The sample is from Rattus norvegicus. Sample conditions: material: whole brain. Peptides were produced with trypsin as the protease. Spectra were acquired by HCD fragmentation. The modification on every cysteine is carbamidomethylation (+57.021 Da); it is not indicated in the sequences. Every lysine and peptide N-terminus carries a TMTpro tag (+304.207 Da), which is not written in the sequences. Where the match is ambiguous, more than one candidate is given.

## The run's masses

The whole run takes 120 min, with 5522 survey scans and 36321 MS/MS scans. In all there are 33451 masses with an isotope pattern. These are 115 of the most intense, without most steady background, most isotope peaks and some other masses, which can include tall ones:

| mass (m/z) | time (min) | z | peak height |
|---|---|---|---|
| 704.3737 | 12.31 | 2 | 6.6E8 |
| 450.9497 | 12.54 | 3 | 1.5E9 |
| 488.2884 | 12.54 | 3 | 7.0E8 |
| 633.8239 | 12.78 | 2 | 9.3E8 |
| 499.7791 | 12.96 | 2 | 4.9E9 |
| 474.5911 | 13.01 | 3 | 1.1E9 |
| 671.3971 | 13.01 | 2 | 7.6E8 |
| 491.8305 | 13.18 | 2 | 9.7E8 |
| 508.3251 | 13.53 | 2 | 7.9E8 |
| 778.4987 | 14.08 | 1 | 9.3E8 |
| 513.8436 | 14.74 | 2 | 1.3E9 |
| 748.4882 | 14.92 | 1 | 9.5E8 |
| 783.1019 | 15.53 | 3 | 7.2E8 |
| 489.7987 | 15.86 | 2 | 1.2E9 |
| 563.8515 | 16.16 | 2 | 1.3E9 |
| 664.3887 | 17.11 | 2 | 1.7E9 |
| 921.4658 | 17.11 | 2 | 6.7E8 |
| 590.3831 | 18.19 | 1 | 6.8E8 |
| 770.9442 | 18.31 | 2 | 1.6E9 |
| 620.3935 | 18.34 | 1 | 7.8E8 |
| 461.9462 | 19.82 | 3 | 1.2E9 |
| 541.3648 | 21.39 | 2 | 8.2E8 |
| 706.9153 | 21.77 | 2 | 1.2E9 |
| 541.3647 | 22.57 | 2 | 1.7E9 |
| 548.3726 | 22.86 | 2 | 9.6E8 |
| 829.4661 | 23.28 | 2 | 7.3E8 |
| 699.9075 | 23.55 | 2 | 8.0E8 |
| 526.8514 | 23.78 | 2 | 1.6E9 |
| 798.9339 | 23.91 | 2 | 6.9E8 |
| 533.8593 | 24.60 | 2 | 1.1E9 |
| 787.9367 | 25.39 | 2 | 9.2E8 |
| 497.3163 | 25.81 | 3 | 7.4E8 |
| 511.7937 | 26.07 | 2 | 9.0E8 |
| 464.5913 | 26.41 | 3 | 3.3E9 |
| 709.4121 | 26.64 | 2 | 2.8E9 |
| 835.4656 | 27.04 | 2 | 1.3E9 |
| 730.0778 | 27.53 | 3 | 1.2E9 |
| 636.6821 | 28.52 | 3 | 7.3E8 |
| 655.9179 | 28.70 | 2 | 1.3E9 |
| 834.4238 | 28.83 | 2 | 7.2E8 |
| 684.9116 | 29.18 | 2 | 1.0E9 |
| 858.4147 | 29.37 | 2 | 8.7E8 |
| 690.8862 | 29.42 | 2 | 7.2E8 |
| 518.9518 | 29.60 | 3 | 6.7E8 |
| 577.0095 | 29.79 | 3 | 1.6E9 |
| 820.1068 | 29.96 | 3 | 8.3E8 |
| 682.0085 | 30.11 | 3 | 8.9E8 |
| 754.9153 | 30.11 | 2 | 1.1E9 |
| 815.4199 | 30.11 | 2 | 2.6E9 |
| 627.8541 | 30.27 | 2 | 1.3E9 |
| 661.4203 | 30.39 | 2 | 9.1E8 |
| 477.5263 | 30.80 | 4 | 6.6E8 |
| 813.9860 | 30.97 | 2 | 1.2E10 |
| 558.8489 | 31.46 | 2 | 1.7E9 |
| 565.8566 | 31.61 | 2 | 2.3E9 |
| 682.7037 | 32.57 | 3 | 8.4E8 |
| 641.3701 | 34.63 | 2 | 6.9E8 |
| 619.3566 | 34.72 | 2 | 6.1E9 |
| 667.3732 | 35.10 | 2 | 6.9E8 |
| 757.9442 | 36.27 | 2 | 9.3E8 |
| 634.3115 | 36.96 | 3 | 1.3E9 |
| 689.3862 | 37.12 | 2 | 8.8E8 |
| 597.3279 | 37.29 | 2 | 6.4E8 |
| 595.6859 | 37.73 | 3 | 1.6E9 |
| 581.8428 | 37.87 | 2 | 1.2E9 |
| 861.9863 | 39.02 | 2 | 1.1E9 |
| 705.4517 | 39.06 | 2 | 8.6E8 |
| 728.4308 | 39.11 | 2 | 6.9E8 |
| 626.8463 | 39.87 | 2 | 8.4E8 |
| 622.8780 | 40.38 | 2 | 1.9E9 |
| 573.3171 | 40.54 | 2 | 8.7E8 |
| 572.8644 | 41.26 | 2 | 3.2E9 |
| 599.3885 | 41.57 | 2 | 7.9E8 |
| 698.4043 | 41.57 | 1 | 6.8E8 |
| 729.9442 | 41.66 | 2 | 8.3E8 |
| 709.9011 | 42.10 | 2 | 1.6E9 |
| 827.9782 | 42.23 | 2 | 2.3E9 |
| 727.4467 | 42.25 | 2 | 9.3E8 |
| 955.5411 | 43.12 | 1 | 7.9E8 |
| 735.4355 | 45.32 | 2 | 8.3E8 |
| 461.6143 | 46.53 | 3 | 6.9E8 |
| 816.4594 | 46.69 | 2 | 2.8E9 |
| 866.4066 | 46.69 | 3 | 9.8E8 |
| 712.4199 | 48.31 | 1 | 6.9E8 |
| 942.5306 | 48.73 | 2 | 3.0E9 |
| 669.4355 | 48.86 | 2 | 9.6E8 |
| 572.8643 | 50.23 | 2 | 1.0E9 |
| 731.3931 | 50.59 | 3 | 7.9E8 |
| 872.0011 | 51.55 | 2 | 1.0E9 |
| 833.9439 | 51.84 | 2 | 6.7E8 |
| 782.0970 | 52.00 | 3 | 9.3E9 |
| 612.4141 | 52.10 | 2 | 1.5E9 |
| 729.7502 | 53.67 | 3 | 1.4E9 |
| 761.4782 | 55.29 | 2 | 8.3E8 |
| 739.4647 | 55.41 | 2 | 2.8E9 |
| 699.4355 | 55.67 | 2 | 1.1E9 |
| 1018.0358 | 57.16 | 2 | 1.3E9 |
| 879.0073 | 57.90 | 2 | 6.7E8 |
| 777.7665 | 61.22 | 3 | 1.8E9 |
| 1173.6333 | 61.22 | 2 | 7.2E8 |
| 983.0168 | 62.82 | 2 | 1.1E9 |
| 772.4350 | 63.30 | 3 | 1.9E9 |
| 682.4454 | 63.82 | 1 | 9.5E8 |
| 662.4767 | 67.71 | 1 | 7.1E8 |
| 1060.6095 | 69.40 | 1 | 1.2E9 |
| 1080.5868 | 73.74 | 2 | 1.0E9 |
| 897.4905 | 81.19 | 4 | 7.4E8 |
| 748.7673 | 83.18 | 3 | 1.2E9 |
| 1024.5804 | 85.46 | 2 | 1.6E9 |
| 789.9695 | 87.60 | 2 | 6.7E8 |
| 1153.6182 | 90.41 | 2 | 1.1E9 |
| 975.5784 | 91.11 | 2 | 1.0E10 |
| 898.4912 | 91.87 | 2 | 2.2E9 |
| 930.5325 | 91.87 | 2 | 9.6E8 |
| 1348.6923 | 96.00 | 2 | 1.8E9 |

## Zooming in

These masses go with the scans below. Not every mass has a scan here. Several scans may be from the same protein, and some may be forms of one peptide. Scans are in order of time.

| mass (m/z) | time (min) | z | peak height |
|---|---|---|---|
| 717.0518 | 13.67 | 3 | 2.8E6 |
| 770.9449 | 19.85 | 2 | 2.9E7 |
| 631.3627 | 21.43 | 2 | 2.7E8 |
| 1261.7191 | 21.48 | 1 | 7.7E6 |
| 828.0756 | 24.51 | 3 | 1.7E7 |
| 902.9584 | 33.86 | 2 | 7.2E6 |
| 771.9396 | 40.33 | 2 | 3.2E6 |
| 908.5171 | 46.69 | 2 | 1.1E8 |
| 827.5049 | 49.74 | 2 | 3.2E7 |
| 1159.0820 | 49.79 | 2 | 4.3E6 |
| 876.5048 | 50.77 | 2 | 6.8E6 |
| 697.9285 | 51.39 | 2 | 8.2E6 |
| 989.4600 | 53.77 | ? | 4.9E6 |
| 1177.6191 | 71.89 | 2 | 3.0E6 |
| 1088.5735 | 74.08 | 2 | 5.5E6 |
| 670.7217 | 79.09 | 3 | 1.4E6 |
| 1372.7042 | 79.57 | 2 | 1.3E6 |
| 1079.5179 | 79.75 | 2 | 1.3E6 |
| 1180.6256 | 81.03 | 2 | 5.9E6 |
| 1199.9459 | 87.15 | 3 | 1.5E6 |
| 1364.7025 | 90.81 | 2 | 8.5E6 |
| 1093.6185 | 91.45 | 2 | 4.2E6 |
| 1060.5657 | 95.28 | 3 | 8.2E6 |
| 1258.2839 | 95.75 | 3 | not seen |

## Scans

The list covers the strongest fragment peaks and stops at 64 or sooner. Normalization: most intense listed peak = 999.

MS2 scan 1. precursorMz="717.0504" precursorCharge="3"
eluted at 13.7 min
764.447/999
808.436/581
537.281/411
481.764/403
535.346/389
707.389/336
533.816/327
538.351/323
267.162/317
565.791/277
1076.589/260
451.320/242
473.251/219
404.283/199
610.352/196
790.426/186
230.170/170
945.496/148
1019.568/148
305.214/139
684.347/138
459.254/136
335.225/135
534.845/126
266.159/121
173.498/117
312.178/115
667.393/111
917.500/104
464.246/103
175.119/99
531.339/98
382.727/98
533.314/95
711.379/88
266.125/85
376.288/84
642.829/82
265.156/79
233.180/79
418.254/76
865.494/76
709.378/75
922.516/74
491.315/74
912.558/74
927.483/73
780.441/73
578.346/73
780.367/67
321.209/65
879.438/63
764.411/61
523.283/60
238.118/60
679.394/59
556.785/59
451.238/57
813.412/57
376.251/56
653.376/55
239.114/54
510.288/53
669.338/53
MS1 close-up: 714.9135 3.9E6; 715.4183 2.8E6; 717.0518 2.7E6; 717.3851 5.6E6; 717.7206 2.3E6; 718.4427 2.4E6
Putative peptide: VSSETHQGPGTPESK (confidence 99%)
Assignments:
| m/z | ion |
|---|---|
| 764.447 | y4 |
| 808.436 | b5 |
| 537.281 | b7 2+ |
| 707.389 | b4 |
| 538.351 | y2 |
| 565.791 | b8 2+ |
| 1076.589 | y8 |
| 451.320 | y1 |
| 473.251 | b6 2+ |
| 404.283 | b1 |
| 790.426 | b5-H2O |
| 945.496 | b6 |
| 1019.568 | y7 |
| 305.214 | tag ion |
| 684.347 | b11-H2O 2+ |
| 667.393 | y3 |
| 917.500 | a6 |
| 464.246 | b6-H2O 2+ |
| 382.727 | y4 2+ |
| 711.379 | precursor-NH3 3+ |
| 266.125 | int(HQ) |
| 376.288 | a1 |
| 642.829 | b10 2+ |
| 865.494 | y5 |
| 922.516 | y6 |
| 491.315 | b2 |
| 927.483 | b6-H2O |
| 780.441 | a5 |
| 578.346 | b3 |
| 679.394 | a4 |
| 556.785 | b8-H2O 2+ |
| 239.114 | int(TH) |
| 510.288 | y7 2+ |

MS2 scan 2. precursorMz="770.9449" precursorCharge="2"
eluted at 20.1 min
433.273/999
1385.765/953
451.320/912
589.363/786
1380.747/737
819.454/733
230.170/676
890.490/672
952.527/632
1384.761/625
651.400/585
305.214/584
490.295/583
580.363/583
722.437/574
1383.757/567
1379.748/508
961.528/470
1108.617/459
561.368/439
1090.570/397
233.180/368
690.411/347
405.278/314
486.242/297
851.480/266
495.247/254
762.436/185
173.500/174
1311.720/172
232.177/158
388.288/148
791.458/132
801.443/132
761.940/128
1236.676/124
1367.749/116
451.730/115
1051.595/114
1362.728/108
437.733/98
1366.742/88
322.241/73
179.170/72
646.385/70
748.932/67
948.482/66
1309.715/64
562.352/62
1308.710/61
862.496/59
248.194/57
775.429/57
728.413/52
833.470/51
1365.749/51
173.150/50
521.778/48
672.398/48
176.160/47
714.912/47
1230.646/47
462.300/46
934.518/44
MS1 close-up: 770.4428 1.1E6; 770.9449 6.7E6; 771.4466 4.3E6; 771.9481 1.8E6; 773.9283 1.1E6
Putative peptide: QGVTEAAEK (confidence 99%)
Assignments:
| m/z | ion |
|---|---|
| 433.273 | b1 |
| 451.320 | y1 |
| 589.363 | b3 |
| 819.454 | b5 |
| 890.490 | b6 |
| 952.527 | y6 |
| 651.400 | y3 |
| 305.214 | tag ion |
| 490.295 | b2 |
| 580.363 | y2 |
| 722.437 | y4 |
| 961.528 | b7 |
| 1108.617 | y8 |
| 561.368 | a3 |
| 1090.570 | b8 |
| 690.411 | b4 |
| 405.278 | a1 |
| 851.480 | y5 |
| 762.436 | precursor-NH3 2+ |
| 791.458 | a5 |
| 801.443 | b5-H2O |
| 761.940 | precursor-H2O 2+ |
| 1051.595 | y7 |
| 562.352 | y2-H2O |
| 862.496 | a6 |
| 833.470 | y5-H2O |
| 672.398 | b4-H2O |
| 462.300 | a2 |
| 934.518 | y6-H2O |

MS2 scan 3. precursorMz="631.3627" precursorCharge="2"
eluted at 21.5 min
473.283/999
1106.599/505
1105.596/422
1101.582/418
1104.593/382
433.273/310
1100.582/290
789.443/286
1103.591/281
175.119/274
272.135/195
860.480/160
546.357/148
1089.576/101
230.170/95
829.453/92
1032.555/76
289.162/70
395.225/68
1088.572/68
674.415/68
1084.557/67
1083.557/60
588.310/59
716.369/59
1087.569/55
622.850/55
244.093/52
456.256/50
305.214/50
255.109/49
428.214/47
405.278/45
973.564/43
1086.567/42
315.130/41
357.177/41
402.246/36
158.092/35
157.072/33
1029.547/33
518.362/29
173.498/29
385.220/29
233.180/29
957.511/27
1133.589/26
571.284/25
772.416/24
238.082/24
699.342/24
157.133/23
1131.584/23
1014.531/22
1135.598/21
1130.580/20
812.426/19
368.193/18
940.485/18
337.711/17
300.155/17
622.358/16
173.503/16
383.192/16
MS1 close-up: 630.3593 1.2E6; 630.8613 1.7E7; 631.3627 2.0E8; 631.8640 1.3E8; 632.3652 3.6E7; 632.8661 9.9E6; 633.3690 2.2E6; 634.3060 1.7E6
Putative peptide: QIQDAINR (confidence 99%)
Assignments:
| m/z | ion |
|---|---|
| 473.283 | y4 |
| 433.273 | b1 |
| 789.443 | b4 |
| 175.119 | y1 |
| 272.135 | y2-NH3 |
| 860.480 | b5 |
| 546.357 | b2 |
| 829.453 | y7 |
| 289.162 | y2 |
| 674.415 | b3 |
| 588.310 | y5 |
| 716.369 | y6 |
| 622.850 | precursor-NH3 2+ |
| 244.093 | int(QD) |
| 456.256 | y4-NH3 |
| 305.214 | tag ion |
| 428.214 | int(IQDA) |
| 405.278 | a1 |
| 973.564 | b6 |
| 315.130 | int(QDA) |
| 357.177 | int(IQD) |
| 402.246 | y3 |
| 158.092 | y1-NH3 |
| 518.362 | a2 |
| 385.220 | y3-NH3 |
| 571.284 | y5-NH3 |
| 772.416 | b4-NH3 |
| 699.342 | y6-NH3 |
| 812.426 | y7-NH3 |
| 300.155 | int(DAI) |
| 622.358 | precursor-H2O 2+ |

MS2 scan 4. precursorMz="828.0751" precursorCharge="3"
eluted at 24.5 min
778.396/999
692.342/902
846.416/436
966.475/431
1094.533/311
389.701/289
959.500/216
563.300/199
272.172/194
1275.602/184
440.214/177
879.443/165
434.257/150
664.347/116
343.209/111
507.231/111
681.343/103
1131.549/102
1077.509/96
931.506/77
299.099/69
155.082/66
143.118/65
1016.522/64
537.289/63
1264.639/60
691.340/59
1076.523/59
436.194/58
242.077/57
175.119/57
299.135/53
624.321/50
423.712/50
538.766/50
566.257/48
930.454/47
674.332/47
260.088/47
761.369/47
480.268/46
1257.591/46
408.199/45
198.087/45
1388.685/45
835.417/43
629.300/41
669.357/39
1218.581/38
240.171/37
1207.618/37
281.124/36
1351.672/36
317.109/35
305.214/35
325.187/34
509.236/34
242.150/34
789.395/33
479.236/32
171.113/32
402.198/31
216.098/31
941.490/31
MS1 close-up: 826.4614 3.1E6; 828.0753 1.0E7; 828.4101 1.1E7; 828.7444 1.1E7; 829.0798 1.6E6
Putative peptide: EEEPGLGDSGIQSTPGSGHAPR (confidence 99%)
Assignments:
| m/z | ion |
|---|---|
| 778.396 | y8 |
| 692.342 | b3 |
| 846.416 | b5 |
| 966.475 | y10 |
| 1094.533 | y11 |
| 389.701 | y8 2+ |
| 959.500 | b6 |
| 563.300 | b2 |
| 272.172 | y2 |
| 1275.602 | b10 |
| 440.214 | int(PGLGD) |
| 879.443 | y9 |
| 434.257 | b1 |
| 664.347 | a3 |
| 343.209 | y3 |
| 507.231 | int(PGSGHA) |
| 681.343 | y7 |
| 1131.549 | b8 |
| 1077.509 | y11-NH3 |
| 931.506 | a6 |
| 155.082 | int(PG) |
| 143.118 | int(GL-CO) |
| 1016.522 | b7 |
| 537.289 | y5 |
| 1264.639 | y13 |
| 1076.523 | y11-H2O |
| 436.194 | int(PGSGH) |
| 242.077 | int(GDS-H2O) |
| 175.119 | y1 |
| 299.135 | int(PGSG) |
| 624.321 | y6 |
| 538.766 | y11-H2O 2+ |
| 674.332 | b3-H2O |
| 260.088 | int(GDS) |
| 761.369 | y8-NH3 |
| 480.268 | y4 |
| 1257.591 | b10-H2O |
| 198.087 | int(QS-H2O) |
| 1388.685 | b11 |
| 1218.581 | b9 |
| 1207.618 | y12 |
| 1351.672 | y14 |
| 317.109 | int(GDSG) |
| 305.214 | tag ion |
| 325.187 | int(PGLG) |
| 242.150 | int(IQ) |
| 789.395 | b4 |
| 171.113 | int(GL) |
| 216.098 | int(QS) |
| 941.490 | b6-H2O |

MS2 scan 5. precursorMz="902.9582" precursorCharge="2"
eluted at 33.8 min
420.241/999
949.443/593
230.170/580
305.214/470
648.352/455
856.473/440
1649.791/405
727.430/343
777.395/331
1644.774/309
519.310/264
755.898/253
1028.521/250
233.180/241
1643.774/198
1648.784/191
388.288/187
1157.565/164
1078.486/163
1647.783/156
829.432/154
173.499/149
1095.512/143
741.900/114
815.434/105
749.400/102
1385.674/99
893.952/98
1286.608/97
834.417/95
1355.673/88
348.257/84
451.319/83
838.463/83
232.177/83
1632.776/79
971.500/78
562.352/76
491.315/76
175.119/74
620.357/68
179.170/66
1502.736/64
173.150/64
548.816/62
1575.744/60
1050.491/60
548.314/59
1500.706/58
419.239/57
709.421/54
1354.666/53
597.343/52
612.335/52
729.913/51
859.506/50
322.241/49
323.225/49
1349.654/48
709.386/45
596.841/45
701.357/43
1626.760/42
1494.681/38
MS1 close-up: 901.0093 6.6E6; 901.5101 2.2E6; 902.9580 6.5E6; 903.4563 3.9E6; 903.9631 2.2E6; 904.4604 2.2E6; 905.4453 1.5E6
Putative peptide: DVEEGDEKFE (confidence 99%)
Assignments:
| m/z | ion |
|---|---|
| 420.241 | b1 |
| 949.443 | b6 |
| 305.214 | tag ion |
| 648.352 | b3 |
| 856.473 | y4 |
| 727.430 | y3 |
| 777.395 | b4 |
| 519.310 | b2 |
| 755.898 | b8 2+ |
| 1028.521 | y6 |
| 1157.565 | y7 |
| 1078.486 | b7 |
| 829.432 | b9 2+ |
| 749.400 | a4 |
| 1385.674 | y9 |
| 893.952 | precursor-H2O 2+ |
| 1286.608 | y8 |
| 834.417 | b5 |
| 838.463 | y4-H2O |
| 971.500 | y5 |
| 562.352 | int(EK) |
| 491.315 | a2 |
| 620.357 | a3 |
| 1050.491 | a7 |
| 709.421 | y3-H2O |

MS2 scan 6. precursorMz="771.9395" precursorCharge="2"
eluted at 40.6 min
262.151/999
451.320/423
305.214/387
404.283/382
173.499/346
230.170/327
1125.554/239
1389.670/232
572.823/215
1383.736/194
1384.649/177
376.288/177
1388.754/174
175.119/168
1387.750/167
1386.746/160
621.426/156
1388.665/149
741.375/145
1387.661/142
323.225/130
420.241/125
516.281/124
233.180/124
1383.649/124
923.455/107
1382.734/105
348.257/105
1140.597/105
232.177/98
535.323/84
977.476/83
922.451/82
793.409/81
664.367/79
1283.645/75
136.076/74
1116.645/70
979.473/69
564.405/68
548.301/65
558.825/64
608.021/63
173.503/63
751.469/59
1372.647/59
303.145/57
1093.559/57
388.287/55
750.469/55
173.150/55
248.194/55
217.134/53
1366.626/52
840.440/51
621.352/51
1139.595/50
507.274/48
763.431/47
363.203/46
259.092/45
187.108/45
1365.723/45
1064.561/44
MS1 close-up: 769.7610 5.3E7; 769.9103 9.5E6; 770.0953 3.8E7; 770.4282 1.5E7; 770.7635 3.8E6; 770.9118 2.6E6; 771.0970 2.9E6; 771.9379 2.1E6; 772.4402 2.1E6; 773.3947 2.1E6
Putative peptide: VMEEEGLK (confidence 99%)
Assignments:
| m/z | ion |
|---|---|
| 451.320 | y1 |
| 305.214 | tag ion |
| 404.283 | b1 |
| 376.288 | a1 |
| 621.426 | y3 |
| 535.323 | b2 |
| 922.451 | b5 |
| 793.409 | b4 |
| 664.367 | b3 |
| 979.473 | b6 |
| 564.405 | y2 |
| 750.469 | y4 |
| 1139.595 | y7 |
| 763.431 | precursor-NH3 2+ |

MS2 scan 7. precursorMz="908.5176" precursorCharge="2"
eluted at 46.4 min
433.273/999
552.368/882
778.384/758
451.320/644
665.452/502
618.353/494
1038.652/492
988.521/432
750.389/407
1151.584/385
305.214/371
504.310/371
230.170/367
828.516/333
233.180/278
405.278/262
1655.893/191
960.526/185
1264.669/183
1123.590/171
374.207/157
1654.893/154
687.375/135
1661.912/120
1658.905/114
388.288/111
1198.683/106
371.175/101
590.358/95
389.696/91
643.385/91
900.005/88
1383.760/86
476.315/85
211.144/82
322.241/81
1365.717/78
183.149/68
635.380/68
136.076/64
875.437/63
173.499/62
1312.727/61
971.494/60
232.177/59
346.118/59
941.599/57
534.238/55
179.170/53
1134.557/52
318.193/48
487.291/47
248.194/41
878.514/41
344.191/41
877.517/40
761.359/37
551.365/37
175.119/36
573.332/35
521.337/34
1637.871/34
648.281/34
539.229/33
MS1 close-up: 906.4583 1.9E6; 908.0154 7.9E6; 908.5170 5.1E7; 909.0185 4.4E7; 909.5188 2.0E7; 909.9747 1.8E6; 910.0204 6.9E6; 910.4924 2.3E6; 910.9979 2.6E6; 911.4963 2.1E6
Putative peptide: QANCPLYITK (confidence 99%)
Assignments:
| m/z | ion |
|---|---|
| 433.273 | b1 |
| 552.368 | y2 |
| 778.384 | b4 |
| 451.320 | y1 |
| 665.452 | y3 |
| 618.353 | b3 |
| 1038.652 | y6 |
| 988.521 | b6 |
| 750.389 | a4 |
| 1151.584 | b7 |
| 305.214 | tag ion |
| 504.310 | b2 |
| 828.516 | y4 |
| 405.278 | a1 |
| 960.526 | a6 |
| 1264.669 | b8 |
| 1123.590 | a7 |
| 374.207 | int(PLY) |
| 1198.683 | y7 |
| 371.175 | int(CPL) |
| 590.358 | a3 |
| 900.005 | precursor-NH3 2+ |
| 1383.760 | y9 |
| 476.315 | a2 |
| 211.144 | int(PL) |
| 1365.717 | b9 |
| 183.149 | int(PL-CO) |
| 136.076 | Imm-Y |
| 875.437 | b5 |
| 1312.727 | y8 |
| 971.494 | b6-NH3 |
| 346.118 | int(ANC) |
| 941.599 | y5 |
| 534.238 | int(CPLY) |
| 1134.557 | b7-NH3 |
| 487.291 | int(PLYI) |
| 761.359 | b4-NH3 |

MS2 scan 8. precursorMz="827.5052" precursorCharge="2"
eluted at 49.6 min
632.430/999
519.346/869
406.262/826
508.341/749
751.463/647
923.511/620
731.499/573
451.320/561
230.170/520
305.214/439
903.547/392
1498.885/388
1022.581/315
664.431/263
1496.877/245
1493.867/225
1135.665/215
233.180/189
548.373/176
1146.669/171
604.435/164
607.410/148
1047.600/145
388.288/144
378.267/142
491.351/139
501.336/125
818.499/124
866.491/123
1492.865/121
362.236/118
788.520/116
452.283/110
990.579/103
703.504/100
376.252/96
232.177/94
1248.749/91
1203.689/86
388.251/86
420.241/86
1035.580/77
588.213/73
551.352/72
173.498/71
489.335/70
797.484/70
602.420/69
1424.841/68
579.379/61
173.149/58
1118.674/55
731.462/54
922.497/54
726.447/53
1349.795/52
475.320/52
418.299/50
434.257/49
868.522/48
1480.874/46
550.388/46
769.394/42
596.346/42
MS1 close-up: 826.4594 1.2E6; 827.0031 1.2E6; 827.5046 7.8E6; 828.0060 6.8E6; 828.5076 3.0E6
Putative peptide: TILVGDSGVGK (confidence 99%)
Assignments:
| m/z | ion |
|---|---|
| 632.430 | b3 |
| 519.346 | b2 |
| 406.262 | b1 |
| 508.341 | y2 |
| 751.463 | y5 |
| 923.511 | y7 |
| 731.499 | b4 |
| 451.320 | y1 |
| 305.214 | tag ion |
| 903.547 | b6 |
| 1022.581 | y8 |
| 664.431 | y4 |
| 1135.665 | y9 |
| 1146.669 | b9 |
| 604.435 | a3 |
| 607.410 | y3 |
| 1047.600 | b8 |
| 378.267 | a1 |
| 491.351 | a2 |
| 501.336 | b2-H2O |
| 818.499 | precursor-H2O 2+ |
| 866.491 | y6 |
| 788.520 | b5 |
| 990.579 | b7 |
| 703.504 | a4 |
| 1248.749 | y10 |
| 1203.689 | b10 |
| 1118.674 | a9 |

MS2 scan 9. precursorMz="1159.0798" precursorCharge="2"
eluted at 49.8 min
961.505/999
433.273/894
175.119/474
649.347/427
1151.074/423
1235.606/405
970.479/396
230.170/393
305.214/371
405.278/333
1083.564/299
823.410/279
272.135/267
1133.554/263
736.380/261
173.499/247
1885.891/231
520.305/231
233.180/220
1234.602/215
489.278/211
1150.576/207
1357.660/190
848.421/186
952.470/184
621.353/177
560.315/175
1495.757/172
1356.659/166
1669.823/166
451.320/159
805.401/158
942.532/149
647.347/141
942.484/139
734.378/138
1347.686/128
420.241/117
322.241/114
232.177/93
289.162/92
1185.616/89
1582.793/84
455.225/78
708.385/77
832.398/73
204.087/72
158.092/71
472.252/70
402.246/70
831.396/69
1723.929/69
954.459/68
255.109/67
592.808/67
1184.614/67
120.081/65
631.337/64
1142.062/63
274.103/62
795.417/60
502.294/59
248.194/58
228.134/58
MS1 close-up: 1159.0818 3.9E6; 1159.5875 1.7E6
Putative peptide: QSESSFITGDINSSASLNR (confidence 99%)
Assignments:
| m/z | ion |
|---|---|
| 961.505 | y9 |
| 433.273 | b1 |
| 175.119 | y1 |
| 649.347 | b3 |
| 1151.074 | precursor-NH3 2+ isotope |
| 970.479 | b6 |
| 305.214 | tag ion |
| 405.278 | a1 |
| 1083.564 | b7 |
| 823.410 | b5 |
| 272.135 | y2-NH3 |
| 1133.554 | y11 |
| 736.380 | b4 |
| 520.305 | b2 |
| 1234.602 | y12 |
| 489.278 | y4 |
| 1150.576 | precursor-NH3 2+ |
| 1357.660 | b10 isotope |
| 848.421 | y8 |
| 952.470 | b6-H2O |
| 621.353 | a3 |
| 560.315 | y5 |
| 1356.659 | b10 |
| 805.401 | b5-H2O |
| 647.347 | y6 |
| 942.484 | a6 |
| 734.378 | y7 |
| 1347.686 | y13 |
| 289.162 | y2 |
| 1185.616 | b8 isotope |
| 708.385 | a4 |
| 832.398 | y8-NH3 isotope |
| 158.092 | y1-NH3 |
| 472.252 | y4-NH3 |
| 402.246 | y3 |
| 831.396 | y8-NH3 |
| 1184.614 | b8 |
| 120.081 | Imm-F |
| 631.337 | b3-H2O |
| 274.103 | int(TGD) |
| 795.417 | a5 |
| 502.294 | b2-H2O |
| 228.134 | int(IN) |

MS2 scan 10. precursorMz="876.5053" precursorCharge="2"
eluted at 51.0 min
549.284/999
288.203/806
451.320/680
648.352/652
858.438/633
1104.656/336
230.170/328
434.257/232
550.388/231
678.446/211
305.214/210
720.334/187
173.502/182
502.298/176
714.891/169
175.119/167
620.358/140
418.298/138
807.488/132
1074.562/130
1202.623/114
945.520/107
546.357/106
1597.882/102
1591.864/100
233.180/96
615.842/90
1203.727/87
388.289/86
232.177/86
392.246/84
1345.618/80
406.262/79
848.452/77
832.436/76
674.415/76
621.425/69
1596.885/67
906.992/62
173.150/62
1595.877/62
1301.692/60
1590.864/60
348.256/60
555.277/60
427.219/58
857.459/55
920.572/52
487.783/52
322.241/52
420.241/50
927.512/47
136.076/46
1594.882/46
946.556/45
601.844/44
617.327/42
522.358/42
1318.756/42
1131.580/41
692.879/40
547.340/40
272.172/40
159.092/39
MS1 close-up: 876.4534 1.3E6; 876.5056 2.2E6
Putative peptide: EDVPSLEGAVK (confidence 99%)
Assignments:
| m/z | ion |
|---|---|
| 549.284 | b2 |
| 451.320 | y1 |
| 648.352 | b3 |
| 1104.656 | y8 |
| 434.257 | b1 |
| 550.388 | y2 |
| 678.446 | y4 |
| 305.214 | tag ion |
| 620.358 | a3 |
| 807.488 | y5 |
| 1074.562 | b7 |
| 1202.623 | b9 |
| 945.520 | b6 |
| 1203.727 | y9 |
| 406.262 | a1 |
| 832.436 | b5 |
| 621.425 | y3 |
| 1301.692 | b10 |
| 555.277 | int(PSLEGA) |
| 427.219 | int(PSLE) |
| 920.572 | y6 |
| 927.512 | b6-H2O |
| 1318.756 | y10 |
| 1131.580 | b8 |

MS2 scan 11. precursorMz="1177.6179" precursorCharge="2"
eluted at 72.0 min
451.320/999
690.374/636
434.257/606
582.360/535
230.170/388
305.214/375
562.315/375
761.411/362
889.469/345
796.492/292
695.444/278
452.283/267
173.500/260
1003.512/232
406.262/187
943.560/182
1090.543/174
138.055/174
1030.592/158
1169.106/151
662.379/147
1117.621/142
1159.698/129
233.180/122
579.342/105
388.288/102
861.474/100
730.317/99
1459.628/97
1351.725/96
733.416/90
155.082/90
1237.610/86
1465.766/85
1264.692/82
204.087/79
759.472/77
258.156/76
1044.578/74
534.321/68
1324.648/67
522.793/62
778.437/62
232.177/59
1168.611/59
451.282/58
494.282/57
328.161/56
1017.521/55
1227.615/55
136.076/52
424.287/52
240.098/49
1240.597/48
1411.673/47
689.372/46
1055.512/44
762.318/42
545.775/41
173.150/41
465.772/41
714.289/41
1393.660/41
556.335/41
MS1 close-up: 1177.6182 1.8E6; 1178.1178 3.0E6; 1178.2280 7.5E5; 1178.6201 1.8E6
Putative peptide: EQQAQNSFSSFTLMK (confidence 99%)
Assignments:
| m/z | ion |
|---|---|
| 451.320 | y1 |
| 690.374 | b3 |
| 434.257 | b1 |
| 582.360 | y2 |
| 305.214 | tag ion |
| 562.315 | b2 |
| 761.411 | b4 |
| 889.469 | b5 |
| 796.492 | y4 |
| 695.444 | y3 |
| 1003.512 | b6 |
| 406.262 | a1 |
| 943.560 | y5 |
| 1090.543 | b7 |
| 1030.592 | y6 |
| 1169.106 | precursor-NH3 2+ |
| 662.379 | a3 |
| 1117.621 | y7 |
| 861.474 | a5 |
| 1351.725 | y9 |
| 733.416 | a4 |
| 1237.610 | b8 |
| 1465.766 | y10 |
| 1264.692 | y8 |
| 534.321 | a2 |
| 1324.648 | b9 |
| 1168.611 | precursor-H2O 2+ |
| 328.161 | int(QQA) |
| 1411.673 | b10 |
| 1393.660 | b10-H2O |

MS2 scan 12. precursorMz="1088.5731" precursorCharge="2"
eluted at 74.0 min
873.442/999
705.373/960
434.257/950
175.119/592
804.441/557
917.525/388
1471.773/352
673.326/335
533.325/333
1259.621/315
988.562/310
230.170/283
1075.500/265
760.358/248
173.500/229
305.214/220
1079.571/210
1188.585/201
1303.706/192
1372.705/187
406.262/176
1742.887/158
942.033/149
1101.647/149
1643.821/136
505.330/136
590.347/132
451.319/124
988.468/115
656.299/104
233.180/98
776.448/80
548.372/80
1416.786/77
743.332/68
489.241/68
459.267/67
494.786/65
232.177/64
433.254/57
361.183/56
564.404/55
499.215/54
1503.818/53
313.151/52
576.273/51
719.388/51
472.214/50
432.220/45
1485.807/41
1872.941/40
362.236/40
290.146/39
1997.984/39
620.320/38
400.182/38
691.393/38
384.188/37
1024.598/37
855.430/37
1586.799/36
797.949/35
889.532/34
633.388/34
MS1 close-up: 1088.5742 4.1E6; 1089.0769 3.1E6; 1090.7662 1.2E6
Putative peptide: EVGDVIALSDISPSGAADR (confidence 99%)
Assignments:
| m/z | ion |
|---|---|
| 873.442 | y9 |
| 705.373 | b4 |
| 434.257 | b1 |
| 175.119 | y1 |
| 804.441 | b5 |
| 917.525 | b6 |
| 1471.773 | y15 |
| 673.326 | y7 |
| 533.325 | b2 |
| 1259.621 | y13 |
| 988.562 | b7 |
| 1075.500 | y11 |
| 760.358 | y8 |
| 305.214 | tag ion |
| 1079.571 | precursor-H2O 2+ |
| 1188.585 | y12 |
| 1303.706 | b10 |
| 1372.705 | y14 |
| 406.262 | a1 |
| 1742.887 | y18 |
| 1101.647 | b8 |
| 1643.821 | y17 |
| 505.330 | a2 |
| 590.347 | b3 |
| 988.468 | y10 |
| 656.299 | y7-NH3 |
| 776.448 | a5 |
| 1416.786 | b11 |
| 743.332 | y8-NH3 |
| 489.241 | y5 |
| 361.183 | y3 |
| 499.215 | int(PSGAAD) |
| 1503.818 | b12 |
| 313.151 | int(PSGA) |
| 576.273 | y6 |
| 472.214 | y5-NH3 |
| 432.220 | y4 |
| 1485.807 | b12-H2O |
| 290.146 | y2 |
| 384.188 | int(PSGAA) |
| 855.430 | y9-H2O |
| 1586.799 | y16 |
| 889.532 | a6 |

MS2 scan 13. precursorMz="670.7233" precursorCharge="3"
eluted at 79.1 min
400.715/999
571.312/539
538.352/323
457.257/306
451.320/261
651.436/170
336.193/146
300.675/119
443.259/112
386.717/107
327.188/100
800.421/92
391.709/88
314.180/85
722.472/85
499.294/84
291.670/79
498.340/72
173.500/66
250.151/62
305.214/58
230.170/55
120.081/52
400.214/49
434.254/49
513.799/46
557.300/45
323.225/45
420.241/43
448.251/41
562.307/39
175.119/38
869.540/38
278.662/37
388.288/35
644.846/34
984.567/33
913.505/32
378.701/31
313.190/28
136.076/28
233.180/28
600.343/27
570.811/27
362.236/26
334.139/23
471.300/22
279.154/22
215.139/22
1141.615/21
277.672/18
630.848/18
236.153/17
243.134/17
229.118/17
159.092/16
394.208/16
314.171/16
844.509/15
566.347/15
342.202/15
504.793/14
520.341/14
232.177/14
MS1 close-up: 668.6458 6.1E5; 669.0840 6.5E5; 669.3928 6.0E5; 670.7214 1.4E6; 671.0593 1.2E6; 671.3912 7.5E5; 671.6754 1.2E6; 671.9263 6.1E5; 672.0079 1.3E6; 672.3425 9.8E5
Putative peptide: GHTAEILDFALSK (confidence 99%)
Assignments:
| m/z | ion |
|---|---|
| 400.715 | b5 2+ |
| 571.312 | b8 2+ |
| 538.352 | y2 |
| 457.257 | b6 2+ |
| 451.320 | y1 |
| 651.436 | y3 |
| 336.193 | b4 2+ |
| 300.675 | b3 2+ |
| 327.188 | b4-H2O 2+ |
| 800.421 | b5 |
| 391.709 | b5-H2O 2+ |
| 722.472 | y4 |
| 499.294 | b2 |
| 291.670 | b3-H2O 2+ |
| 250.151 | b2 2+ |
| 305.214 | tag ion |
| 120.081 | Imm-F |
| 513.799 | b7 2+ |
| 448.251 | b6-H2O 2+ |
| 562.307 | b8-H2O 2+ |
| 869.540 | y5 |
| 644.846 | b9 2+ |
| 984.567 | y6 |
| 913.505 | b6 |
| 600.343 | b3 |
| 362.236 | b1 |
| 334.139 | int(DFA) |
| 471.300 | a2 |
| 215.139 | int(EI-CO) |
| 1141.615 | b8 |
| 243.134 | int(EI) |
| 229.118 | int(LD) |
| 314.171 | int(AEI) |
| 342.202 | int(ILD) |
| 504.793 | b7-H2O 2+ |
| 520.341 | y2-H2O |

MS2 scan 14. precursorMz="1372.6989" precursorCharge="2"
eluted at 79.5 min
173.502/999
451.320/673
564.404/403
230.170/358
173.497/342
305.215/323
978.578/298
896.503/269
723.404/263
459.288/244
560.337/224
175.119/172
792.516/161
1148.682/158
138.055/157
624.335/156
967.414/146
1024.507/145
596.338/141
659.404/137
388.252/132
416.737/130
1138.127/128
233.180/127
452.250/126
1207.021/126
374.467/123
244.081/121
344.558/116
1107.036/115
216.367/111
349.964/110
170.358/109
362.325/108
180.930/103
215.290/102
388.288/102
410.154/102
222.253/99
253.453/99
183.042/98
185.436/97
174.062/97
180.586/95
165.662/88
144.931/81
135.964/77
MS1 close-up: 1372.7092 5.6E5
Putative peptide: M[Oxidation]ATVWDEAEQDGIGEEVLK (confidence 99%)
Assignments:
| m/z | ion |
|---|---|
| 451.320 | y1 |
| 564.404 | y2 |
| 305.215 | tag ion |
| 978.578 | y6 |
| 723.404 | b4 |
| 459.288 | b2-CH4SO |
| 560.337 | b3-CH4SO |
| 792.516 | y4 |
| 1148.682 | y8 |
| 624.335 | b3 |
| 1024.507 | b6 |
| 596.338 | a3 |
| 659.404 | b4-CH4SO |
| 452.250 | b1 |

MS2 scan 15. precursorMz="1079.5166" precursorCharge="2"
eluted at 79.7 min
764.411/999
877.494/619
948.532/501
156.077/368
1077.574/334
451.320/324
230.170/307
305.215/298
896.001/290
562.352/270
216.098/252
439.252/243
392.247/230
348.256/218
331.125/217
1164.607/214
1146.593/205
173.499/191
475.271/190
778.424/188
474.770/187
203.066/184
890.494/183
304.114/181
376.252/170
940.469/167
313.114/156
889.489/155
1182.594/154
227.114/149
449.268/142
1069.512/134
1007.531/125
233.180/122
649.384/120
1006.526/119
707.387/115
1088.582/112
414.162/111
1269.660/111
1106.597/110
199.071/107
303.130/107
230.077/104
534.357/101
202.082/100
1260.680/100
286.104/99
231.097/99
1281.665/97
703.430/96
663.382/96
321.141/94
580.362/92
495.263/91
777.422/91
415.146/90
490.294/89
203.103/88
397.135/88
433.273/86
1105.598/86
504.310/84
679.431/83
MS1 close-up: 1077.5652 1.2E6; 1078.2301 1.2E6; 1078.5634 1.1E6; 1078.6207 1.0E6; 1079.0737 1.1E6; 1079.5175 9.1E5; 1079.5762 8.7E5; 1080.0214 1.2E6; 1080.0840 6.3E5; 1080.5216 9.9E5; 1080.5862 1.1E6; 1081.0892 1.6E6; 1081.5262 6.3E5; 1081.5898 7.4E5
Putative peptide: SGLSDLAESLTNDTETNS (confidence 99%)
Assignments:
| m/z | ion |
|---|---|
| 764.411 | b5 |
| 877.494 | b6 |
| 948.532 | b7 |
| 1077.574 | b8 |
| 305.215 | tag ion |
| 562.352 | b3 |
| 392.247 | b1 |
| 331.125 | int(TND) |
| 1164.607 | b9 |
| 1146.593 | b9-H2O |
| 203.066 | y2-NH3 |
| 304.114 | y3-NH3 |
| 313.114 | int(TND-H2O) |
| 449.268 | b2 |
| 649.384 | b4 |
| 303.130 | y3-H2O |
| 534.357 | a3 |
| 202.082 | y2-H2O |
| 321.141 | y3 |

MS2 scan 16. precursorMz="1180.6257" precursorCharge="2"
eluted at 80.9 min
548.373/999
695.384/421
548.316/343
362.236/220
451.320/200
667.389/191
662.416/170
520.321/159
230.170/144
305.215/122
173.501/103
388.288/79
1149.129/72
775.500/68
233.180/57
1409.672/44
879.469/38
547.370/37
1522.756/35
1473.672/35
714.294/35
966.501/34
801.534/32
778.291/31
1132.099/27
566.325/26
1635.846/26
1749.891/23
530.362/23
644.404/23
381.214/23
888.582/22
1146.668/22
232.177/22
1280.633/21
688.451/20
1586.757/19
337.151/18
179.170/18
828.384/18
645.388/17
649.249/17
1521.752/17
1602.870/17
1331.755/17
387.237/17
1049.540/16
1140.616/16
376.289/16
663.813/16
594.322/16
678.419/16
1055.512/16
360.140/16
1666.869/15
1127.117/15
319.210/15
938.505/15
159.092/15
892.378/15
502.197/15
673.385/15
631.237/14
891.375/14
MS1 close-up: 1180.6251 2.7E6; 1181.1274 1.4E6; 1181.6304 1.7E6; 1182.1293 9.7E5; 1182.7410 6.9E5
Putative peptide: GWFPSSM[Oxidation]TEEILNPK (confidence 99%)
Assignments:
| m/z | ion |
|---|---|
| 548.373 | y2 |
| 695.384 | b3 |
| 548.316 | b2 |
| 362.236 | b1 |
| 451.320 | y1 |
| 667.389 | a3 |
| 662.416 | y3 |
| 520.321 | a2 |
| 305.215 | tag ion |
| 775.500 | y4 |
| 879.469 | b5 |
| 966.501 | b6 |
| 530.362 | y2-H2O |
| 644.404 | y3-H2O |
| 888.582 | y5 |
| 1146.668 | y7 |
| 645.388 | y3-NH3 |
| 649.249 | int(PSSM[Oxidation]TE) |
| 1521.752 | b11-CH4SO |
| 1049.540 | b7-CH4SO |
| 360.140 | int(TEE) |
| 938.505 | a6 |
| 159.092 | Imm-W |

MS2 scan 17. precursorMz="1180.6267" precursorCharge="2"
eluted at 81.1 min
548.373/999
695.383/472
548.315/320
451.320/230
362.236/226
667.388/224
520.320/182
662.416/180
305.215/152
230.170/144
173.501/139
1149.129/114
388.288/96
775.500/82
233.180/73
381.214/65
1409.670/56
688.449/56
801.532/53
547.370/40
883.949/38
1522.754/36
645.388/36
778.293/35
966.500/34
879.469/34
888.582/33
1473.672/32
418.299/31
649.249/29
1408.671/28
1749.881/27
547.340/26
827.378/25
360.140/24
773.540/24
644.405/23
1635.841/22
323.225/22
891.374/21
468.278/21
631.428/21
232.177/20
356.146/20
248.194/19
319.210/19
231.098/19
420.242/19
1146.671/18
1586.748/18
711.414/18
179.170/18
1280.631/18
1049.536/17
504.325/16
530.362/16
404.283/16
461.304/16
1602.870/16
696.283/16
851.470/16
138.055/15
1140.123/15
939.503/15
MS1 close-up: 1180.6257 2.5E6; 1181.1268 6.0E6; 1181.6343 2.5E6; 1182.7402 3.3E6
The same precursor as scan 16 and at about the same time. Shared peaks include that scan's b5, b6, y1, y2, y3, y4, y5 and y7.
Putative peptide: GWFPSSM[Oxidation]TEEILNPK (confidence 99%)
Assignments:
| m/z | ion |
|---|---|
| 548.373 | y2 |
| 695.383 | b3 |
| 548.315 | b2 |
| 451.320 | y1 |
| 362.236 | b1 |
| 667.388 | a3 |
| 520.320 | a2 |
| 662.416 | y3 |
| 305.215 | tag ion |
| 775.500 | y4 |
| 645.388 | y3-NH3 |
| 966.500 | b6 |
| 879.469 | b5 |
| 888.582 | y5 |
| 649.249 | int(PSSM[Oxidation]TE) |
| 1408.671 | b10-CH4SO |
| 360.140 | int(TEE) |
| 644.405 | y3-H2O |
| 231.098 | int(TE) |
| 1146.671 | y7 |
| 1049.536 | b7-CH4SO |
| 530.362 | y2-H2O |
| 851.470 | a5 |

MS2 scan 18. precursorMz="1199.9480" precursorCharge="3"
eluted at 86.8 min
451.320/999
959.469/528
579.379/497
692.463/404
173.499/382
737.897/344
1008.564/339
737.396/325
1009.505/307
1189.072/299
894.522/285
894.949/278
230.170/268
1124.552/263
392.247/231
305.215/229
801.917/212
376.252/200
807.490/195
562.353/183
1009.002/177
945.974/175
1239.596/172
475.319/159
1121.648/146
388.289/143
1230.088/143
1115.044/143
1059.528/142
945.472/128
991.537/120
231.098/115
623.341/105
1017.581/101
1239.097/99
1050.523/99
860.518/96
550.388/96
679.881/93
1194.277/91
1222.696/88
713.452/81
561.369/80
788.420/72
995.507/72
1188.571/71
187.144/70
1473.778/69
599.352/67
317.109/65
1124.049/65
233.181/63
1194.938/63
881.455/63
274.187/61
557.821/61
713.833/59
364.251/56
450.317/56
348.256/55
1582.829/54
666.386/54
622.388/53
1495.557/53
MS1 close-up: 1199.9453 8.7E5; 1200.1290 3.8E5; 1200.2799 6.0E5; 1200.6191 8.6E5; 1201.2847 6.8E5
Putative peptide: SPQRPFPMIDEGEEVTEETLNSDIQK (confidence 99%)
Assignments:
| m/z | ion |
|---|---|
| 451.320 | y1 |
| 959.469 | b14 2+ |
| 579.379 | y2 |
| 692.463 | y3 |
| 737.897 | b10 2+ isotope |
| 1008.564 | y6 |
| 737.396 | b10 2+ |
| 1009.505 | b15 2+ isotope |
| 894.522 | y5 |
| 894.949 | b13 2+ |
| 392.247 | b1 |
| 305.215 | tag ion |
| 801.917 | b11 2+ |
| 807.490 | y4 |
| 562.353 | y2-NH3 |
| 1009.002 | b15 2+ |
| 1239.596 | b19 2+ isotope |
| 1121.648 | y7 |
| 1230.088 | b19-H2O 2+ |
| 1115.044 | b17-H2O 2+ |
| 1059.528 | b16 2+ |
| 991.537 | y6-NH3 |
| 231.098 | int(TE) |
| 623.341 | b8 2+ |
| 1017.581 | b6 |
| 1239.097 | b19 2+ |
| 1050.523 | b16-H2O 2+ |
| 679.881 | b9 2+ |
| 1194.277 | precursor-NH3 3+ |
| 1222.696 | y8 |
| 561.369 | y2-H2O |
| 1188.571 | b18 2+ |
| 1473.778 | b10 |
| 599.352 | b3-H2O |
| 317.109 | int(NSD) |
| 1124.049 | b17 2+ |
| 557.821 | b7 2+ |
| 364.251 | a1 |

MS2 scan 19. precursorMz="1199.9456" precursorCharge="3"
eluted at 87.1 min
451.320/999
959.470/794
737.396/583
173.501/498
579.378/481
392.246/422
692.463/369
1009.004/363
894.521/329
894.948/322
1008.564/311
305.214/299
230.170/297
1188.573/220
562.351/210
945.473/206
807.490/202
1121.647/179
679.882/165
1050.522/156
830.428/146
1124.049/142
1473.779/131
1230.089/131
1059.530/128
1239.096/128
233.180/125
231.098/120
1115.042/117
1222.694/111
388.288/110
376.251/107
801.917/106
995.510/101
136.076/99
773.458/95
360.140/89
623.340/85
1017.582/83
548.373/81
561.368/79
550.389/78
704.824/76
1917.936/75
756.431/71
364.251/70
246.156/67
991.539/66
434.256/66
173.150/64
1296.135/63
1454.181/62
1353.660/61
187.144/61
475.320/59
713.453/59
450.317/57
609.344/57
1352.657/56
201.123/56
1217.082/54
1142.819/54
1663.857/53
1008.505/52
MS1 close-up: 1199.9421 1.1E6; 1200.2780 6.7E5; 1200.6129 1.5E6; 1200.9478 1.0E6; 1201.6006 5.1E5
Same precursor as scan 18 and at about the same time. Shared peaks include that scan's y1, y2, y3, y4, y5, y6, y7 and y8.
Putative peptide: SPQRPFPMIDEGEEVTEETLNSDIQK (confidence 99%)
Assignments:
| m/z | ion |
|---|---|
| 451.320 | y1 |
| 959.470 | b14 2+ |
| 737.396 | b10 2+ |
| 579.378 | y2 |
| 392.246 | b1 |
| 692.463 | y3 |
| 1009.004 | b15 2+ |
| 894.521 | y5 |
| 894.948 | b13 2+ |
| 1008.564 | y6 |
| 305.214 | tag ion |
| 1188.573 | b18 2+ |
| 562.351 | y2-NH3 |
| 807.490 | y4 |
| 1121.647 | y7 |
| 679.882 | b9 2+ |
| 1050.522 | b16-H2O 2+ |
| 830.428 | b12 2+ |
| 1124.049 | b17 2+ |
| 1473.779 | b10 |
| 1230.089 | b19-H2O 2+ |
| 1059.530 | b16 2+ |
| 1239.096 | b19 2+ |
| 231.098 | int(TE) |
| 1115.042 | b17-H2O 2+ |
| 1222.694 | y8 |
| 801.917 | b11 2+ |
| 773.458 | b4 |
| 360.140 | int(TEE) |
| 623.340 | b8 2+ |
| 1017.582 | b6 |
| 561.368 | y2-H2O |
| 1917.936 | b14 |
| 756.431 | b4-NH3 |
| 364.251 | a1 |
| 991.539 | y6-NH3 |
| 1352.657 | b21 2+ |
| 201.123 | int(VT) |
| 1663.857 | y12-NH3 |

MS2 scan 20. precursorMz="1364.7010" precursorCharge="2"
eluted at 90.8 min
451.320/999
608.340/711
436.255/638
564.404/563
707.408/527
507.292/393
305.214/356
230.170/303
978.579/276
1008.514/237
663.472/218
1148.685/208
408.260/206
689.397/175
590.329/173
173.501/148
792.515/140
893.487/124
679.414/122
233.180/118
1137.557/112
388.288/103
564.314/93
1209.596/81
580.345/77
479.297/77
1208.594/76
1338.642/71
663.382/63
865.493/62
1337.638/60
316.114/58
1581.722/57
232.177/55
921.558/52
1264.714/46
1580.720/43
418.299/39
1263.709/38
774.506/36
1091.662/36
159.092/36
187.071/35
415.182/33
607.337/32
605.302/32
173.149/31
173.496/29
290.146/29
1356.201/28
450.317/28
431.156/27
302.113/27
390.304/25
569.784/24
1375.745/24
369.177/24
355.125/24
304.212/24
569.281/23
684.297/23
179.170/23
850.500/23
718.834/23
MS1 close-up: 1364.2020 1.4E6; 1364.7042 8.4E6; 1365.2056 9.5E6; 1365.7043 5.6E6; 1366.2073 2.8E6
Compared with scan 14, this peptide measures about 16.00 Da lighter. Shared peaks include scan 14's y1, y2, y4, y6 and y8. Shifted by that mass: that scan's b1 to 436.255, b3 to 608.340, b4 to 707.408, b6 to 1008.514.
Putative peptide: MATVWDEAEQDGIGEEVLK (confidence 99%)
Assignments:
| m/z | ion |
|---|---|
| 451.320 | y1 |
| 608.340 | b3 |
| 436.255 | b1 |
| 564.404 | y2 |
| 707.408 | b4 |
| 507.292 | b2 |
| 305.214 | tag ion |
| 978.579 | y6 |
| 1008.514 | b6 |
| 663.472 | y3 |
| 1148.685 | y8 |
| 408.260 | a1 |
| 689.397 | b4-H2O |
| 590.329 | b3-H2O |
| 792.515 | y4 |
| 893.487 | b5 |
| 679.414 | a4 |
| 1137.557 | b7 |
| 1209.596 | b8 isotope |
| 580.345 | a3 |
| 479.297 | a2 |
| 1208.594 | b8 |
| 1338.642 | b9 isotope |
| 865.493 | a5 |
| 1337.638 | b9 |
| 316.114 | int(DEA) |
| 1581.722 | b11 isotope |
| 921.558 | y5 |
| 1264.714 | y9 isotope |
| 1580.720 | b11 |
| 1263.709 | y9 |
| 774.506 | y4-H2O |
| 1091.662 | y7 |
| 159.092 | Imm-W |
| 187.071 | int(GE) |
| 415.182 | int(GEEV) |
| 1356.201 | precursor-NH3 2+ |
| 431.156 | int(WDE) |
| 302.113 | int(WD) |

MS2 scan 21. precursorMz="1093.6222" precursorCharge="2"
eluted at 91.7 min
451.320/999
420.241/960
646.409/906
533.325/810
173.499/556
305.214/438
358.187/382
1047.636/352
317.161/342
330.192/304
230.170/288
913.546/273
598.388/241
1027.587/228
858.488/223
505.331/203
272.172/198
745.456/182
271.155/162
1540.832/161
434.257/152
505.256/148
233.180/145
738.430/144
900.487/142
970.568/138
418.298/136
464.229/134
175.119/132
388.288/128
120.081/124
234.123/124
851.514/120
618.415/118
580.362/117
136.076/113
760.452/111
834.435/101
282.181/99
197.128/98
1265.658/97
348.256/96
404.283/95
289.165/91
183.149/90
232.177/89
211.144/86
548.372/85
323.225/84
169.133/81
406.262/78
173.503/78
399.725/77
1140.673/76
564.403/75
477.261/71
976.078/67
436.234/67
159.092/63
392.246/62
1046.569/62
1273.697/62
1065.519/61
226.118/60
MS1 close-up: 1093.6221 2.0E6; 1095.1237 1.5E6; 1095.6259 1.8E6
Putative peptide: DILPDTSLGGPAFFK (confidence 99%)
Assignments:
| m/z | ion |
|---|---|
| 451.320 | y1 |
| 420.241 | b1 |
| 646.409 | b3 |
| 533.325 | b2 |
| 305.214 | tag ion |
| 913.546 | y5 |
| 598.388 | y2 |
| 1027.587 | y7 |
| 858.488 | b5 |
| 505.331 | a2 |
| 745.456 | y3 |
| 1540.832 | y12 |
| 970.568 | y6 |
| 120.081 | Imm-F |
| 618.415 | a3 |
| 183.149 | int(LP-CO) |
| 211.144 | int(LP) |
| 1140.673 | y8 |
| 392.246 | a1 |
| 1046.569 | b7 |
| 1273.697 | b10 |
| 226.118 | int(GPA) |

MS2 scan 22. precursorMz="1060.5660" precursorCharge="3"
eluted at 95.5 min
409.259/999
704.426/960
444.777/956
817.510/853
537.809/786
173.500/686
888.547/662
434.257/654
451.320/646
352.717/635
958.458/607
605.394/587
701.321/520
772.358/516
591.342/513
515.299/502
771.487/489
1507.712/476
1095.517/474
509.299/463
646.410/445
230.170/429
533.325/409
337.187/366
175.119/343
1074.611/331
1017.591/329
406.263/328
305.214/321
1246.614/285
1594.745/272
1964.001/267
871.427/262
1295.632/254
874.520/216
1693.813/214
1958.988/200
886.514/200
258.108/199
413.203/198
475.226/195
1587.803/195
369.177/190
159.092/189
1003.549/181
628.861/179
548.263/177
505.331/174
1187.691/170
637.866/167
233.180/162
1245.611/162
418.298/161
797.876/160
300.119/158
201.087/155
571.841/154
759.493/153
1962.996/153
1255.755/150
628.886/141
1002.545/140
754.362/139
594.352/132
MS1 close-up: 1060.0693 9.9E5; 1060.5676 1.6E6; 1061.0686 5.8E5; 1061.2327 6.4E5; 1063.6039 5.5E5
Putative peptide: TANLLAEGLSLVVSPDSIHSVAPENEGR (confidence 99%)
Assignments:
| m/z | ion |
|---|---|
| 704.426 | b4 |
| 817.510 | b5 |
| 888.547 | b6 |
| 958.458 | y9 |
| 701.321 | y6 |
| 772.358 | y7 |
| 591.342 | b3 |
| 1507.712 | y14 |
| 1095.517 | y10 |
| 175.119 | y1 |
| 1074.611 | b8 |
| 1017.591 | b7 |
| 406.263 | b1 |
| 305.214 | tag ion |
| 1594.745 | y15 |
| 871.427 | y8 |
| 1295.632 | y12 |
| 1693.813 | y16 |
| 258.108 | int(AEG) |
| 413.203 | int(PDSI) |
| 475.226 | y4 |
| 548.263 | y10 2+ |
| 1187.691 | b9 |
| 797.876 | y15 2+ |
| 300.119 | int(SPD) |
| 754.362 | y14 2+ |
Likely co-fragmented peptide: EVLLDEDDDLWIALR, 2+, precursor 1060.06. Ions: b2 533.325, b3 646.410, b4 759.493, y6 771.487, b5 874.520, y7 886.514, y10 1245.611

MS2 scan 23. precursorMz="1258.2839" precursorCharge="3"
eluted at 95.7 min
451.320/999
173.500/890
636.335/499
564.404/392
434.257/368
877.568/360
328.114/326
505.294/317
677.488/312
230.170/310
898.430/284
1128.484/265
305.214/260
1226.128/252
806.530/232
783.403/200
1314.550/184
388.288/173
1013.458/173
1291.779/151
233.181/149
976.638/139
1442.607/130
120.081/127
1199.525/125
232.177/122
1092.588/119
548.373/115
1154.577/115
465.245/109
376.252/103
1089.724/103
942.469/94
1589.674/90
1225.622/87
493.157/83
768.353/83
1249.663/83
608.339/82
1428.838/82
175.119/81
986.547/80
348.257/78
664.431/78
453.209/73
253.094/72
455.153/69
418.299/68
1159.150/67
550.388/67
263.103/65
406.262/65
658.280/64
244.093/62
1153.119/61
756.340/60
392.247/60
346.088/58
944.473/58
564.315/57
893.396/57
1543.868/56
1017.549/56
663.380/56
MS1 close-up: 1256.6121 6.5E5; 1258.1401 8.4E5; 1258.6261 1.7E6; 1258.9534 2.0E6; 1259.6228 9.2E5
Putative peptide: EAMFDDDADQFPDDLSLDHSDLVAELLK (confidence 99%)
Assignments:
| m/z | ion |
|---|---|
| 451.320 | y1 |
| 636.335 | b3 |
| 564.404 | y2 |
| 434.257 | b1 |
| 877.568 | y5 |
| 328.114 | int(PDD) |
| 505.294 | b2 |
| 677.488 | y3 |
| 898.430 | b5 |
| 1128.484 | b7 |
| 305.214 | tag ion |
| 806.530 | y4 |
| 783.403 | b4 |
| 1314.550 | b9 |
| 1013.458 | b6 |
| 1291.779 | y9 |
| 976.638 | y6 |
| 1442.607 | b10 |
| 120.081 | Imm-F |
| 1199.525 | b8 |
| 1092.588 | y17 2+ |
| 1089.724 | y7 |
| 1589.674 | b11 |
| 493.157 | int(FDDD) |
| 608.339 | a3 |
| 1428.838 | y10 |
| 986.547 | y15 2+ |
| 453.209 | int(SLDH) |
| 253.094 | int(DH) |
| 455.153 | int(DHSD) |
| 263.103 | int(FD) |
| 406.262 | a1 |
| 244.093 | int(DQ) |
| 346.088 | int(DDD) |
| 1543.868 | y11 |

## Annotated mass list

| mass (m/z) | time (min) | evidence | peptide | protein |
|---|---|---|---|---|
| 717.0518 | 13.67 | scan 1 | VSSETHQGPGTPESK | Numa1 |
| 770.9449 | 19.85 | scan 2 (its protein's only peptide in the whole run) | QGVTEAAEK | Sncb (or a close relative) (rests on one peptide) |
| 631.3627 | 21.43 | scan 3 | QIQDAINR | Atp5pb |
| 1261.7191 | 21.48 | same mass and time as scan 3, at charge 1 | QIQDAINR | Atp5pb |
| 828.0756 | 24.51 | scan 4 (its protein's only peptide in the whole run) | EEEPGLGDSGIQSTPGSGHAPR | Zdhhc5 (rests on one peptide) |
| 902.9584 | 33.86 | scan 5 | DVEEGDEKFE | Sbds |
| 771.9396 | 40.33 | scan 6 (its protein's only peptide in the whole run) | VMEEEGLK | Stk38 (rests on one peptide) |
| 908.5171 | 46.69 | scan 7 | QANCPLYITK | Dpysl4 |
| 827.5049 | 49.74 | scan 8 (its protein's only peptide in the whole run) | TILVGDSGVGK | Rab37 (rests on one peptide) |
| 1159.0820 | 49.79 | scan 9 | QSESSFITGDINSSASLNR | Adgrl3 |
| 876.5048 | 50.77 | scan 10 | EDVPSLEGAVK | Pofut2 |
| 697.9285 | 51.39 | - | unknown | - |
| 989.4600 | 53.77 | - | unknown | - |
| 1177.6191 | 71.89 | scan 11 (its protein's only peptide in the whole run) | EQQAQNSFSSFTLMK | Nagk (rests on one peptide) |
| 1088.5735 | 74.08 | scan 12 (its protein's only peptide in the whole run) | EVGDVIALSDISPSGAADR | Gramd1a (rests on one peptide) |
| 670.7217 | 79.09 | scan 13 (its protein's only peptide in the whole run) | GHTAEILDFALSK | Aamp (rests on one peptide) |
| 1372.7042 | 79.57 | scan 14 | M[Oxidation]ATVWDEAEQDGIGEEVLK | Psmc3 |
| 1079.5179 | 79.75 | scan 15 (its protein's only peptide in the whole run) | SGLSDLAESLTNDTETNS | Thoc1 (rests on one peptide) |
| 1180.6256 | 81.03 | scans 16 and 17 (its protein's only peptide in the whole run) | GWFPSSM[Oxidation]TEEILNPK | Ngef (rests on one peptide) |
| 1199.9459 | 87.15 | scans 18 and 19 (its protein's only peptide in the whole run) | SPQRPFPMIDEGEEVTEETLNSDIQK | Swi5 (rests on one peptide) |
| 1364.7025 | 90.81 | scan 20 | MATVWDEAEQDGIGEEVLK | Psmc3 |
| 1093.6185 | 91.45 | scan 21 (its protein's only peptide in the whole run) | DILPDTSLGGPAFFK | Plekhm1 (rests on one peptide) |
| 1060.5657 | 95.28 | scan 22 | TANLLAEGLSLVVSPDSIHSVAPENEGR | Tmem43 |
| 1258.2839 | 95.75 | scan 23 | EAMFDDDADQFPDDLSLDHSDLVAELLK | Clasp2 |